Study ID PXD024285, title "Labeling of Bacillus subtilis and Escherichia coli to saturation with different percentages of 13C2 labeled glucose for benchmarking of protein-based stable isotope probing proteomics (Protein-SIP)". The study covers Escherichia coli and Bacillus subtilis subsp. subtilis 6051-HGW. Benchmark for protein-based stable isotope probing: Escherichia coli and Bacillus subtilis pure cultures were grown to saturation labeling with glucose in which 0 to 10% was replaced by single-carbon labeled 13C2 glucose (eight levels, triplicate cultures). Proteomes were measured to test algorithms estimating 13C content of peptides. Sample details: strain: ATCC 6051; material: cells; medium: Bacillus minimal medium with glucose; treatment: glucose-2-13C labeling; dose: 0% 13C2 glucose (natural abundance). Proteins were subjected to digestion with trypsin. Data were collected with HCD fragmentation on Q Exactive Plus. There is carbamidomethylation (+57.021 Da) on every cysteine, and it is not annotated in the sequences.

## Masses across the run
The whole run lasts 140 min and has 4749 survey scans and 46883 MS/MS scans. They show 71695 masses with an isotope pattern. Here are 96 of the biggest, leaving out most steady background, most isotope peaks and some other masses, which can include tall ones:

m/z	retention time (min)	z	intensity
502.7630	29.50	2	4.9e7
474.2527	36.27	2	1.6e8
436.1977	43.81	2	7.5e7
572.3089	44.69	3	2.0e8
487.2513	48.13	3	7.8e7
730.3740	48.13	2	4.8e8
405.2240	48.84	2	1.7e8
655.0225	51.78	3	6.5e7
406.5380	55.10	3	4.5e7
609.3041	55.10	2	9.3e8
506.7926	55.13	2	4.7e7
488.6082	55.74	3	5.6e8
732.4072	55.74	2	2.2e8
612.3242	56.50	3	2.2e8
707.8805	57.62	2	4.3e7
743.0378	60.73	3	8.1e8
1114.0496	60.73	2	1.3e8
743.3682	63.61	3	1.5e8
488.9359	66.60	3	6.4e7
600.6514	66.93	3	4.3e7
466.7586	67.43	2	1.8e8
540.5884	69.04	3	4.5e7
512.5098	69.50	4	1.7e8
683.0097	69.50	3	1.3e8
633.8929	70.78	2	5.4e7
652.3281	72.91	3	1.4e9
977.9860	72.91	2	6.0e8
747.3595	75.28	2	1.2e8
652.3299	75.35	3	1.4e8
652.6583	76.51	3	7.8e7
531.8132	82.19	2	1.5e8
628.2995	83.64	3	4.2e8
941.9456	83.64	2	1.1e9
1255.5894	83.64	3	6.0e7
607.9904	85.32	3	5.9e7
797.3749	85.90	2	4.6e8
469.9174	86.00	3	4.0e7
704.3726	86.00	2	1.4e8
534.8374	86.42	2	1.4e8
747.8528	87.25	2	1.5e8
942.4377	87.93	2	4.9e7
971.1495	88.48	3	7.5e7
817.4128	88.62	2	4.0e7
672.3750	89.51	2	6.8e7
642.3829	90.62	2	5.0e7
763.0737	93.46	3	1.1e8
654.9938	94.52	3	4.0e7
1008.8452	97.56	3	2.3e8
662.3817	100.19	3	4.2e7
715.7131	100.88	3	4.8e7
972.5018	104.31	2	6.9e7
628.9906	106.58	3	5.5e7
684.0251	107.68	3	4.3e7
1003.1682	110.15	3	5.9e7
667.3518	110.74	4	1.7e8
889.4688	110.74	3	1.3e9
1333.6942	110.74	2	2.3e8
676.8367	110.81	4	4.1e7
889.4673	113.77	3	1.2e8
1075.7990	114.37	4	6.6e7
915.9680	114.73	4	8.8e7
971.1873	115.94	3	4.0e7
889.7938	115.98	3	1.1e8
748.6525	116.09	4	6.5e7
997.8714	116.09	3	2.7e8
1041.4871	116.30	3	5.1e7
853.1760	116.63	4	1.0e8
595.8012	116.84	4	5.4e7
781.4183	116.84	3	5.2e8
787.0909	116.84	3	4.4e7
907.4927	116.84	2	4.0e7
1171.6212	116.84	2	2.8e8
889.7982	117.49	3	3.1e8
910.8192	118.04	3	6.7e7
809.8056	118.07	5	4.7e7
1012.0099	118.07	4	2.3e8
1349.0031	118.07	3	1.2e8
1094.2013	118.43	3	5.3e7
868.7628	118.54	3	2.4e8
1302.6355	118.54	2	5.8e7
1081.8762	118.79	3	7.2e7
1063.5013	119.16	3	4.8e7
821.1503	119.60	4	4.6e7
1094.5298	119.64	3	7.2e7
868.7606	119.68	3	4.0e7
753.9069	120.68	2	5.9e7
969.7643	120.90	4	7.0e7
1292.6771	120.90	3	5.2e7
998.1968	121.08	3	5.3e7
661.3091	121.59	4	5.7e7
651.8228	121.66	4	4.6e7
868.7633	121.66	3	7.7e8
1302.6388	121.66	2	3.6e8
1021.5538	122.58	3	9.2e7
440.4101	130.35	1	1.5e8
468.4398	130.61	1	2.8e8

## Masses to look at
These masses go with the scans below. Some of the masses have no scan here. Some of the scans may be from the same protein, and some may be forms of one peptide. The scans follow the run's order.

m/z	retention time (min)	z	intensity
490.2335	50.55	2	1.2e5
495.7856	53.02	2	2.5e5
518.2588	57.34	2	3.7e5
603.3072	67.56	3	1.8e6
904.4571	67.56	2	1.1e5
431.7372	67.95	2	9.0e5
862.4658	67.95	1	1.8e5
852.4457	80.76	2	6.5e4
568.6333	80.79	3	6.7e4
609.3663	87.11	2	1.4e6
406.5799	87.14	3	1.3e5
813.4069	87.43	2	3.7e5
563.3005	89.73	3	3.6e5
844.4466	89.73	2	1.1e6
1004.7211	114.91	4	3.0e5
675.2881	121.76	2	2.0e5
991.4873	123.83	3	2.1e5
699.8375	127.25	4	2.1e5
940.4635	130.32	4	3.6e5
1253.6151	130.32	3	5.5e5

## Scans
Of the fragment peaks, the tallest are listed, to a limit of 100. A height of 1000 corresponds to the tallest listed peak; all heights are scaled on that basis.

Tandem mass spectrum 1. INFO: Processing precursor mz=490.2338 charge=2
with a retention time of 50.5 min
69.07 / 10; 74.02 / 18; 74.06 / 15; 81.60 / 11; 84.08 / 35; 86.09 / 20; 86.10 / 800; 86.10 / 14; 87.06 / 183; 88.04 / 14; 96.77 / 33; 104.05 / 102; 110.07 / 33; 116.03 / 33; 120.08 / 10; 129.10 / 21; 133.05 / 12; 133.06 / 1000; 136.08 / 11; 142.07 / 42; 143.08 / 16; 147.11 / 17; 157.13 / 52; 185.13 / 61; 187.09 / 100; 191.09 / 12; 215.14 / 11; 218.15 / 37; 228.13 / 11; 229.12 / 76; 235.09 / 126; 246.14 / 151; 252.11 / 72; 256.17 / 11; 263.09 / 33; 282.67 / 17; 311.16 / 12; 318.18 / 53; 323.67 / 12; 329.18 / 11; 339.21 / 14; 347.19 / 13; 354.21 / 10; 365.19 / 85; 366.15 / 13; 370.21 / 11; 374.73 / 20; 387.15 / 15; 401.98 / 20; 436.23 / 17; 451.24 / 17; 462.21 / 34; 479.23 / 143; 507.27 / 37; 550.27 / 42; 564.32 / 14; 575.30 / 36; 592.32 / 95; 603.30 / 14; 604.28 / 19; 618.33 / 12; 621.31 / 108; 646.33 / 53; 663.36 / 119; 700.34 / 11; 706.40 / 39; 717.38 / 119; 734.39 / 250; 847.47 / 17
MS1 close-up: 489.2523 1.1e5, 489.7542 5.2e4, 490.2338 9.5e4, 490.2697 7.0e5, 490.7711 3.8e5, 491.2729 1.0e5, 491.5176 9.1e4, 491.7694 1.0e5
Rank 1: MMAAIDEAK - 99%
Protein: Chorismate synthase (aroC, P31104)
Assigned peaks: 147.11 -> y1 +K, 218.15 -> y2 +A, 347.19 -> y3 +E, 462.21 -> y4 +D, 575.30 -> y5 +I, 646.33 -> y6 +A, 323.67 -> y6++, 717.38 -> y7 +A, 263.09 -> b2 +MM, 129.10 -> y1-H2O, 329.18 -> y3-H2O, 700.34 -> y7-NH3, 387.15 -> b4-H2O, 235.09 -> a2, 256.17 -> internal-AAI, 84.08 -> imm(K-NH3), 86.10 -> imm(L/I), 88.04 -> imm(D), 104.05 -> imm(M)

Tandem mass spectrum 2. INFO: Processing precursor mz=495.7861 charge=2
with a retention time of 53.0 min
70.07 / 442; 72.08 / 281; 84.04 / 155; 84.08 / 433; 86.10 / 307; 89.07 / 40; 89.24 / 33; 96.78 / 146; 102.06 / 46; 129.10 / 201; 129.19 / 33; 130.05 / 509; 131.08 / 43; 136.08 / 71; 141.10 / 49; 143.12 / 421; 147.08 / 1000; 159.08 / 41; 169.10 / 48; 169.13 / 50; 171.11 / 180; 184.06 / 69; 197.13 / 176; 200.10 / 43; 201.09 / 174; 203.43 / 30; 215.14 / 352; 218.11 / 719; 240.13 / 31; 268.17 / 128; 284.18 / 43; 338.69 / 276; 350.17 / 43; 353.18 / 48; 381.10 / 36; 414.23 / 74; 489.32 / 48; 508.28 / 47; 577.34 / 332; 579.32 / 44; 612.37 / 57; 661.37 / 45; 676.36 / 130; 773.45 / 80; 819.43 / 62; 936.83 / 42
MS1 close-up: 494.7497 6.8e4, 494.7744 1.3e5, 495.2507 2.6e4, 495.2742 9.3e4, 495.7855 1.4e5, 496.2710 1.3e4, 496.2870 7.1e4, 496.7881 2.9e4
Rank 1: KVSVYPVAQ - 98%
Protein: Large ribosomal subunit protein bL27 (rpmA, P05657)
Assigned peaks: 147.08 -> y1 +Q, 218.11 -> y2 +A, 414.23 -> y4 +PV, 676.36 -> y6 +VY, 577.34 -> b5, 773.45 -> b7 +PV, 130.05 -> y1-NH3, 200.10 -> y2-H2O, 201.09 -> y2-NH3, 143.12 -> internal-VA-CO, 169.13 -> internal-PV-CO, 171.11 -> internal-VA, 197.13 -> internal-PV, 268.17 -> internal-PVA, 350.17 -> internal-SVY, 70.07 -> imm(P), 72.08 -> imm(V), 84.04 -> imm(Q-NH3), 84.08 -> imm(K-NH3), 136.08 -> imm(Y)

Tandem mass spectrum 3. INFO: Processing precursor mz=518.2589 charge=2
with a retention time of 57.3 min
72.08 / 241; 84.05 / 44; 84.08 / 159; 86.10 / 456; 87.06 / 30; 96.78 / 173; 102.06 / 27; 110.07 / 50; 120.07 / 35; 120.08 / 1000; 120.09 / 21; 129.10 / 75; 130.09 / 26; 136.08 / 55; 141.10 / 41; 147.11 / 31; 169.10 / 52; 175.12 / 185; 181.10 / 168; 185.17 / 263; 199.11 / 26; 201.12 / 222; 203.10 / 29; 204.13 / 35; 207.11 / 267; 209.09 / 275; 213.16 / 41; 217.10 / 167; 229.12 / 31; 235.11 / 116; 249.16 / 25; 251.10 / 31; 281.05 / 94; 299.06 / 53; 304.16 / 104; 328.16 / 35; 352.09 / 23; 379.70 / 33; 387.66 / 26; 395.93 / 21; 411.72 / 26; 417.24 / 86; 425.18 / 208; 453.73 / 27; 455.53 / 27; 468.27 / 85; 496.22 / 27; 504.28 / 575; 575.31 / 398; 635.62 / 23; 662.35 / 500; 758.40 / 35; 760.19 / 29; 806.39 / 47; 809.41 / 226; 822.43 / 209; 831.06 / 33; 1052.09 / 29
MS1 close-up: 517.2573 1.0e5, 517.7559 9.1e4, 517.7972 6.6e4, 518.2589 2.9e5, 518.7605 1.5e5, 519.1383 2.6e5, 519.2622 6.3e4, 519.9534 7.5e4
Rank 1: EPFSASIER - 99%
Protein: Chorismate synthase (aroC, P31104)
Assigned peaks: 175.12 -> y1 +R, 304.16 -> y2 +E, 417.24 -> y3 +I, 504.28 -> y4 +S, 575.31 -> y5 +A, 662.35 -> y6 +S, 809.41 -> y7 +F, 453.73 -> y8++ +P, 209.09 -> b2-H2O, 102.06 -> a1, 199.11 -> a2, 201.12 -> internal-SI, 207.11 -> internal-FS-CO, 217.10 -> internal-FS-H2O, 235.11 -> internal-FS, 84.05 -> imm(E-H2O), 86.10 -> imm(L/I), 120.08 -> imm(F)

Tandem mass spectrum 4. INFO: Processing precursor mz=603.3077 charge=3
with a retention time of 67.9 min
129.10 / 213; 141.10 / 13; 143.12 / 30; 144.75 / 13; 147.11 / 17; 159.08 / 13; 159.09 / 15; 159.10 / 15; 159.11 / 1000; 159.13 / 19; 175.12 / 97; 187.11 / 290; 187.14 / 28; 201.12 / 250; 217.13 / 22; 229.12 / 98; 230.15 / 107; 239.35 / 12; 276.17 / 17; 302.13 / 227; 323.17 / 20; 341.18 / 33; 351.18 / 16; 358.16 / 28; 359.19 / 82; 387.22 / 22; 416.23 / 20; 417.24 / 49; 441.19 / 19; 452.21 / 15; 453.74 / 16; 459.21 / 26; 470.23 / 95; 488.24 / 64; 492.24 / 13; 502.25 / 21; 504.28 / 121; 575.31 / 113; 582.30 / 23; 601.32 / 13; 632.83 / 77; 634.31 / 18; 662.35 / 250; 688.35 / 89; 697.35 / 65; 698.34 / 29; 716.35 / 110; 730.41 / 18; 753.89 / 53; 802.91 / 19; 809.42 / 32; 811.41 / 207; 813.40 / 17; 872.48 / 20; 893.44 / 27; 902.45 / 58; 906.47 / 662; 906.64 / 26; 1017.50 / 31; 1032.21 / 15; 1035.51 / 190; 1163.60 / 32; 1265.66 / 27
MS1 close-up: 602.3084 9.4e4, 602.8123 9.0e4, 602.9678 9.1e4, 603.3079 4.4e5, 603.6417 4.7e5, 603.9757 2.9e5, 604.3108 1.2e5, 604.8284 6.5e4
Compared with scan 3, the neutral mass is about 772.40 Da heavier. The peaks in common include that scan's y1, y3, y4, y5, y6, y7 and y8++.
Rank 1: SVDIETKEPFSASIER - 99%
Protein: Chorismate synthase (aroC, P31104)
Assigned peaks: 175.12 -> y1 +R, 417.24 -> y3 +IE, 504.28 -> y4 +S, 575.31 -> y5 +A, 662.35 -> y6 +S, 809.42 -> y7 +F, 906.47 -> y8 +P, 453.74 -> y8++, 1035.51 -> y9 +E, 1163.60 -> y10 +K, 582.30 -> y10++, 632.83 -> y11++ +T, 697.35 -> y12++ +E, 753.89 -> y13++ +I, 811.41 -> y14++ +D, 187.11 -> b2 +SV, 302.13 -> b3 +D, 902.45 -> b8, 1017.50 -> y9-H2O, 688.35 -> y12-H2O++, 159.11 -> a2, 159.08 -> internal-SA, 201.12 -> internal-SI, 229.12 -> internal-DI, 230.15 -> internal-TK, 341.18 -> internal-ETK-H2O, 358.16 -> internal-DIE, 359.19 -> internal-ETK, 459.21 -> internal-DIET, 488.24 -> internal-ETKE

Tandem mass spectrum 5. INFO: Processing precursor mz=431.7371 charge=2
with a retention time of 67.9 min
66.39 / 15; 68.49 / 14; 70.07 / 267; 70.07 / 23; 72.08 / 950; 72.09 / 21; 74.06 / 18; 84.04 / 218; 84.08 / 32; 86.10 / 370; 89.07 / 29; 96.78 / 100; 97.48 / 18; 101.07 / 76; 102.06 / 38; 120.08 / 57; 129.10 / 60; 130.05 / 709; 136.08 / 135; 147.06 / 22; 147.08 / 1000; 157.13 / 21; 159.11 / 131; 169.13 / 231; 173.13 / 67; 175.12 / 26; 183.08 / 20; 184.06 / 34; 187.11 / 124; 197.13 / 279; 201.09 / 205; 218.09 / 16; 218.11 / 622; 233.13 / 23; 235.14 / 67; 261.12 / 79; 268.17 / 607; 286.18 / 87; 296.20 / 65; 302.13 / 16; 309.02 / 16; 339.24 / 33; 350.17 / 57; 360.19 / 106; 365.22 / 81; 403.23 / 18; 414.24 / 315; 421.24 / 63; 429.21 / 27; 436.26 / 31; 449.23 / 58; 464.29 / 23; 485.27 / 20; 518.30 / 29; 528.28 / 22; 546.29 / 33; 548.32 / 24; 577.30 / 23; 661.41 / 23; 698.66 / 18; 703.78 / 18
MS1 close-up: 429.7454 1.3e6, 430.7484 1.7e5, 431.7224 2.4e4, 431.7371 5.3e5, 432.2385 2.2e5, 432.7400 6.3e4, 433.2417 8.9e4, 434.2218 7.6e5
Compared with scan 2, this peptide measures about 128.10 Da lighter. Recurring here: scan 2's y1, y2 and y4. Shifted by that mass: scan 2's b5 to 449.23 (b4 here).
Rank 1: VSVYPVAQ - 99%
Protein: Large ribosomal subunit protein bL27 (rpmA, P05657)
Assigned peaks: 147.08 -> y1 +Q, 218.11 -> y2 +A, 414.24 -> y4 +PV, 577.30 -> y5 +Y, 187.11 -> b2 +VS, 286.18 -> b3 +V, 449.23 -> b4 +Y, 546.29 -> b5 +P, 130.05 -> y1-NH3, 201.09 -> y2-NH3, 268.17 -> b3-H2O, 528.28 -> b5-H2O, 159.11 -> a2, 421.24 -> a4, 518.30 -> a5, 169.13 -> internal-PV-CO, 197.13 -> internal-PV, 233.13 -> internal-YP-CO, 261.12 -> internal-YP, 350.17 -> internal-SVY, 360.19 -> internal-VYP, 70.07 -> imm(P), 72.08 -> imm(V), 84.04 -> imm(Q-NH3), 101.07 -> imm(Q), 136.08 -> imm(Y)

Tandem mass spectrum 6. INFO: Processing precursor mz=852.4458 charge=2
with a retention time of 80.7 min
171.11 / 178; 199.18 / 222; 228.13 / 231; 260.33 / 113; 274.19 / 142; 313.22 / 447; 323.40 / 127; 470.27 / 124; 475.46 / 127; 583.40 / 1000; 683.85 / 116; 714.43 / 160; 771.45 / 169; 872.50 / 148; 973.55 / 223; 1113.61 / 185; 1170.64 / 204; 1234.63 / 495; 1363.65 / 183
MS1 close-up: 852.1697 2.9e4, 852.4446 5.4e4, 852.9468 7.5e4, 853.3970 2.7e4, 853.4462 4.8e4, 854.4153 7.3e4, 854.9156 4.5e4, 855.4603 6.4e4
Rank 1: LGGLEGGM[Oxidation]TTGMPIVVR - 99%
Protein: Chorismate synthase (aroC, P31104)
Assigned peaks: 274.19 -> y2 +VR, 583.40 -> y5 +PIV, 714.43 -> y6 +M, 771.45 -> y7 +G, 872.50 -> y8 +T, 973.55 -> y9 +T, 1234.63 -> y12 +GGM[Oxidation], 1363.65 -> y13 +E, 171.11 -> b2 +LG, 228.13 -> b3 +G, 470.27 -> b5 +LE, 1113.61 -> y11-CH4SO

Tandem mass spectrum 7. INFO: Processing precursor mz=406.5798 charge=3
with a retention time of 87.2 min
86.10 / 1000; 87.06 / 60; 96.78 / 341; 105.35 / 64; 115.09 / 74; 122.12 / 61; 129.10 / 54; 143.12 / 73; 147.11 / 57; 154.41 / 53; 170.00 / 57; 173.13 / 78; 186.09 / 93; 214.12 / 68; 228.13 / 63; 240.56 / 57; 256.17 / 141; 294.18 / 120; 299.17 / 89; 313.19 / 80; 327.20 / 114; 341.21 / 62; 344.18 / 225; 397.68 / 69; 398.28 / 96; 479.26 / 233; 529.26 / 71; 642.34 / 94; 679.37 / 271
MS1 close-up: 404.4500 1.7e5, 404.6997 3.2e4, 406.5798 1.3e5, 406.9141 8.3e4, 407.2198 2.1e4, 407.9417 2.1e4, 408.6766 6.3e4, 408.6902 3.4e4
Rank 1: LAAAVLSINAFK - 99%
Protein: Chorismate synthase (aroC, P31104)
Assigned peaks: 147.11 -> y1 +K, 294.18 -> y2 +F, 479.26 -> y4 +NA, 679.37 -> y6 +SI, 256.17 -> b3 +LAA, 327.20 -> b4 +A, 129.10 -> y1-H2O, 186.09 -> internal-NA, 228.13 -> internal-IN, 299.17 -> internal-INA, 313.19 -> internal-AAAV, 86.10 -> imm(L/I), 87.06 -> imm(N)

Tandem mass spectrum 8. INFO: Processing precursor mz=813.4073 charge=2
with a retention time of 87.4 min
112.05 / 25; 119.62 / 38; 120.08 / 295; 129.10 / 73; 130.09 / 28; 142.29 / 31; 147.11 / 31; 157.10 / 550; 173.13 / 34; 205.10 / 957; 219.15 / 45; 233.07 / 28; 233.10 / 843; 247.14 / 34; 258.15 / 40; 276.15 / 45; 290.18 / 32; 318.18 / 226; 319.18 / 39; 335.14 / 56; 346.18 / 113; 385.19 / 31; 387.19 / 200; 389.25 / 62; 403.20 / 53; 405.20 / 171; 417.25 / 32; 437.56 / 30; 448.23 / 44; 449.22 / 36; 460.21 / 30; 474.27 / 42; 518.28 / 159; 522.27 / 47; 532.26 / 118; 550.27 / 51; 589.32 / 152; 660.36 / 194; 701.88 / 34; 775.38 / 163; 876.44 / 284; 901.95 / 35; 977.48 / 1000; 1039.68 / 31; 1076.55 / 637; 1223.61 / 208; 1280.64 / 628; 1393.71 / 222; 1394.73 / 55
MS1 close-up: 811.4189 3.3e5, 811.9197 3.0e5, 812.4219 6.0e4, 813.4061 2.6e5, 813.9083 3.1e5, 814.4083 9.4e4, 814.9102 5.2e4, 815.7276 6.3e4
Rank 1: not identified

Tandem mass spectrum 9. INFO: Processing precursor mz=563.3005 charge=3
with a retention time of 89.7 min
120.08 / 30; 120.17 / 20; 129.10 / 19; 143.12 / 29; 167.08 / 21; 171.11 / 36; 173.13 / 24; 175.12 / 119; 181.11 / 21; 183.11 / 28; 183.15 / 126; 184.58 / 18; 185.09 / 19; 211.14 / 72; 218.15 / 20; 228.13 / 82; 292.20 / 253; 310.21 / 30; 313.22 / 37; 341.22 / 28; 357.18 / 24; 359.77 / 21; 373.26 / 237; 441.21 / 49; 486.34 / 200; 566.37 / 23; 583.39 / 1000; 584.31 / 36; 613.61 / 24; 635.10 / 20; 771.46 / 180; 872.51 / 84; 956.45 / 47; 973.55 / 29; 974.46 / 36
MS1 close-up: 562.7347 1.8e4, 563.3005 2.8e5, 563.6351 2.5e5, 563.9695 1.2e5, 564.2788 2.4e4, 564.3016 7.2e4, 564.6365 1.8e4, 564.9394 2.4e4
Against scan 6, the neutral mass is about 16.00 Da lighter. Recurring here: that scan's b2, b3, y5, y7, y8 and y9.
Rank 1: LGGLEGGMTTGMPIVVR - 99%
Protein: Chorismate synthase (aroC, P31104)
Assigned peaks: 175.12 -> y1 +R, 373.26 -> y3 +VV, 486.34 -> y4 +I, 583.39 -> y5 +P, 292.20 -> y5++, 771.46 -> y7 +GM, 872.51 -> y8 +T, 973.55 -> y9 +T, 171.11 -> b2 +LG, 228.13 -> b3 +G, 341.22 -> b4 +L, 584.31 -> b7 +EGG, 974.46 -> b11, 566.37 -> y5-NH3, 956.45 -> b11-H2O, 143.12 -> a2, 313.22 -> a4, 183.15 -> internal-PI-CO, 211.14 -> internal-PI, 310.21 -> internal-PIV, 357.18 -> internal-GGLE

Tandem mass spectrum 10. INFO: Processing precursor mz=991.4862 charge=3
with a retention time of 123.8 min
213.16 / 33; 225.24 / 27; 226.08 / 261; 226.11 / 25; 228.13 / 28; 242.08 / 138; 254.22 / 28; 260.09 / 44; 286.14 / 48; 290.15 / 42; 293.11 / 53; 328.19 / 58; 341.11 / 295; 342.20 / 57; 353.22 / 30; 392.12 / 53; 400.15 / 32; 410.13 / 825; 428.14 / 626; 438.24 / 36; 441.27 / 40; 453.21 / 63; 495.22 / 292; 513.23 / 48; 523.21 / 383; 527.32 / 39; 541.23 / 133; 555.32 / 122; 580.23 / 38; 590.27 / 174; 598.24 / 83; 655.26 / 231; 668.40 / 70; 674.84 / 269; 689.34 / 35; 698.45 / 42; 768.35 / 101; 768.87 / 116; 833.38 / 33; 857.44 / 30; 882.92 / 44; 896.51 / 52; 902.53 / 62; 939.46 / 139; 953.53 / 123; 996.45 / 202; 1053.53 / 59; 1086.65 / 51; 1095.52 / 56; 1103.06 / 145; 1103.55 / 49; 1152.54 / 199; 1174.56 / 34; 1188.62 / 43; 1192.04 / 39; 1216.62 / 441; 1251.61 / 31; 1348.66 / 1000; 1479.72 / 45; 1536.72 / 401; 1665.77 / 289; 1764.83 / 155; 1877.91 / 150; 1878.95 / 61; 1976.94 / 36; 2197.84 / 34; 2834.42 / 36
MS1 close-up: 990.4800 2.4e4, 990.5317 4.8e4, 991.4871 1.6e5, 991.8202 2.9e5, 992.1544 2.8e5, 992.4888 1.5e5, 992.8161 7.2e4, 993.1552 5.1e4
Rank 1: AN[Ammonia-loss]GDSIGGIVEVIVEGMPVGVGSYVHYDR - 70%
Protein: Chorismate synthase (aroC, P31104), if the peptide is right
Assigned peaks: 290.15 -> y2 +DR, 453.21 -> y3 +Y, 590.27 -> y4 +H, 689.34 -> y5 +V, 1152.54 -> y10, 1251.61 -> y11 +V, 1348.66 -> y12 +P, 674.84 -> y12++, 1479.72 -> y13 +M, 1536.72 -> y14 +G, 768.87 -> y14++, 1665.77 -> y15 +E, 833.38 -> y15++, 1764.83 -> y16 +V, 882.92 -> y16++, 939.46 -> y17++ +I, 1053.53 -> y19++ +EV, 1103.06 -> y20++ +V, 1216.62 -> y23++ +GGI, 226.08 -> b3 +AN[Ammonia-loss]G, 341.11 -> b4 +D, 428.14 -> b5 +S, 541.23 -> b6 +I, 598.24 -> b7 +G, 655.26 -> b8 +G, 768.35 -> b9 +I, 996.45 -> b11 +VE, 1095.52 -> b12 +V, 1877.91 -> b20, 410.13 -> b5-H2O, 523.21 -> b6-H2O, 580.23 -> b7-H2O, 400.15 -> a5, 513.23 -> a6, 213.16 -> internal-IV, 228.13 -> internal-IGG, 242.08 -> internal-GDS-H2O, 260.09 -> internal-GDS, 286.14 -> internal-VEG, 328.19 -> internal-VEV, 342.20 -> internal-IVE, 441.27 -> internal-IVEV

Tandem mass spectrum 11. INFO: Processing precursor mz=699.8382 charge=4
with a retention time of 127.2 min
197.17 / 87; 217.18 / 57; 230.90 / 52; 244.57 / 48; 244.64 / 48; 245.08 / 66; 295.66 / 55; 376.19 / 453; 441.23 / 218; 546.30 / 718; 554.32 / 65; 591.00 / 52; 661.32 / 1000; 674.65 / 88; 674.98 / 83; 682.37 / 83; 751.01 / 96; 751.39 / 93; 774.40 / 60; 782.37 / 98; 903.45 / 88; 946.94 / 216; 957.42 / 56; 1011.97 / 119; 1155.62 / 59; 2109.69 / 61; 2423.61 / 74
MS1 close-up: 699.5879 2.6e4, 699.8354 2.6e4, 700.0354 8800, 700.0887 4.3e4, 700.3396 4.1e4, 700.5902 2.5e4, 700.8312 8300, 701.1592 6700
Rank 1: not identified

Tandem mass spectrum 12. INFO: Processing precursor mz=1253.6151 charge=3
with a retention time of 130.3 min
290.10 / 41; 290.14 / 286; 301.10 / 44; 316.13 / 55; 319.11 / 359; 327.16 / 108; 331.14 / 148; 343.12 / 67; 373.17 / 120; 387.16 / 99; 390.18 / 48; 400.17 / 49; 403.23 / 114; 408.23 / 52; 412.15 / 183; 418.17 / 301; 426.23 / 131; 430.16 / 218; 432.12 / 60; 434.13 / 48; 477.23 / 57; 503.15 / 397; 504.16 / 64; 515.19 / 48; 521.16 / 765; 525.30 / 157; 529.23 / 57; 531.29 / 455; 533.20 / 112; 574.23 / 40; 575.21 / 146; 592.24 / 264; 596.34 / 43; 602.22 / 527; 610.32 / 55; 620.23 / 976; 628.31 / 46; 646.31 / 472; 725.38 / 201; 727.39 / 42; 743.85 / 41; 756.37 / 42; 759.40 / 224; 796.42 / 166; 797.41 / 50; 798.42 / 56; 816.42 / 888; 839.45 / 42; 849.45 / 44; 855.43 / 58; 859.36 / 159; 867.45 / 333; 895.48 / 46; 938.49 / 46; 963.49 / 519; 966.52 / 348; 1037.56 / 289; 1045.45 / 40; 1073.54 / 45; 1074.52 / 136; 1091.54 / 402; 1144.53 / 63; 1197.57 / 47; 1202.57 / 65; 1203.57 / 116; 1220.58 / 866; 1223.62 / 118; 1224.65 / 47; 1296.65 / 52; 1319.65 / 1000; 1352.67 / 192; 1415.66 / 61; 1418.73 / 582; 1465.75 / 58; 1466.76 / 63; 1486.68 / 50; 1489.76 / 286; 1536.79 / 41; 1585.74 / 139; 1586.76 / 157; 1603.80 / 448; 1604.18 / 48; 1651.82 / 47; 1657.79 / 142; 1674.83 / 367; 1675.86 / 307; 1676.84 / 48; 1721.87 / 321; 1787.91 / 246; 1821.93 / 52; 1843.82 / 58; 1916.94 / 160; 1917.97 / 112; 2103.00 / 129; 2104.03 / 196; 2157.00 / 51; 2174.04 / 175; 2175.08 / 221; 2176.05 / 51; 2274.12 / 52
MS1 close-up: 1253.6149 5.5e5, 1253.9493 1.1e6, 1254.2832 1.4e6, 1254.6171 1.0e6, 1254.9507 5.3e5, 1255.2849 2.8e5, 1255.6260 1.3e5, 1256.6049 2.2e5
Rank 1: SDSCAVPAASVVAEAAVAWEIANAVVEQFGLDQIDR - 99%
Protein: Chorismate synthase (aroC, P31104)
Assigned peaks: 290.14 -> y2 +DR, 403.23 -> y3 +I, 531.29 -> y4 +Q, 646.31 -> y5 +D, 759.40 -> y6 +L, 816.42 -> y7 +G, 963.49 -> y8 +F, 1091.54 -> y9 +Q, 1220.58 -> y10 +E, 1319.65 -> y11 +V, 1418.73 -> y12 +V, 1489.76 -> y13 +A, 1603.80 -> y14 +N, 1674.83 -> y15 +A, 1787.91 -> y16 +I, 1916.94 -> y17 +E, 290.10 -> b3 +SDS, 521.16 -> b5 +CA, 620.23 -> b6 +V, 859.36 -> b9 +PAA, 1045.45 -> b11 +SV, 1144.53 -> b12 +V, 1486.68 -> b16, 1585.74 -> b17 +V, 1073.54 -> y9-H2O, 1074.52 -> y9-NH3, 1202.57 -> y10-H2O, 1203.57 -> y10-NH3, 1586.76 -> y14-NH3, 1657.79 -> y15-NH3, 432.12 -> b4-H2O, 503.15 -> b5-H2O, 602.22 -> b6-H2O, 592.24 -> a6, 301.10 -> internal-SCA-H2O, 316.13 -> internal-WE, 319.11 -> internal-SCA, 327.16 -> internal-PAAS, 331.14 -> internal-CAV, 387.16 -> internal-AWE, 418.17 -> internal-SCAV, 426.23 -> internal-PAASV, 434.13 -> internal-DSCA, 525.30 -> internal-PAASVV

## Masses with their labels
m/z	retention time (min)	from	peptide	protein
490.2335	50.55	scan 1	MMAAIDEAK	aroC
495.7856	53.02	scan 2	KVSVYPVAQ	rpmA
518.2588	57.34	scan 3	EPFSASIER	aroC
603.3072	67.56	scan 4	SVDIETKEPFSASIER	aroC
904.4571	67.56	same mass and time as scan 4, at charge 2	SVDIETKEPFSASIER	aroC
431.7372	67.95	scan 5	VSVYPVAQ	rpmA
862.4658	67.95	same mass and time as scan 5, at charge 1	VSVYPVAQ	rpmA
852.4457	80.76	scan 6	LGGLEGGM[Oxidation]TTGMPIVVR	aroC
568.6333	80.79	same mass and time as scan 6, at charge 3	LGGLEGGM[Oxidation]TTGMPIVVR	aroC
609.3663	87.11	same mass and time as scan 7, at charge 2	LAAAVLSINAFK	aroC
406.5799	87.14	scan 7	LAAAVLSINAFK	aroC
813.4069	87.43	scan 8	unknown	-
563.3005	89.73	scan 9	LGGLEGGMTTGMPIVVR	aroC
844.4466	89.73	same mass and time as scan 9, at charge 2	LGGLEGGMTTGMPIVVR	aroC
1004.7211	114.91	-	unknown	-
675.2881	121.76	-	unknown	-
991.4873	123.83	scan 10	AN[Ammonia-loss]GDSIGGIVEVIVEGMPVGVGSYVHYDR (uncertain)	aroC, if the peptide is right
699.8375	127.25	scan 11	unknown	-
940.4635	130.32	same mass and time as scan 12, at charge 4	SDSCAVPAASVVAEAAVAWEIANAVVEQFGLDQIDR	aroC
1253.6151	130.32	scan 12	SDSCAVPAASVVAEAAVAWEIANAVVEQFGLDQIDR	aroC

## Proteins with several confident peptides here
- Scans 1, 3, 4, 6, 7, 9 and 12: 6 peptides of Chorismate synthase (aroC, P31104). These scans cover residues 202-210, 245-256, 293-309 and 324-375 of its 390 residues. Scan 10 may belong here too.
- Scans 2 and 5: 2 peptides of Large ribosomal subunit protein bL27 (rpmA, P05657). These scans cover residues 86-94 of its 94 residues.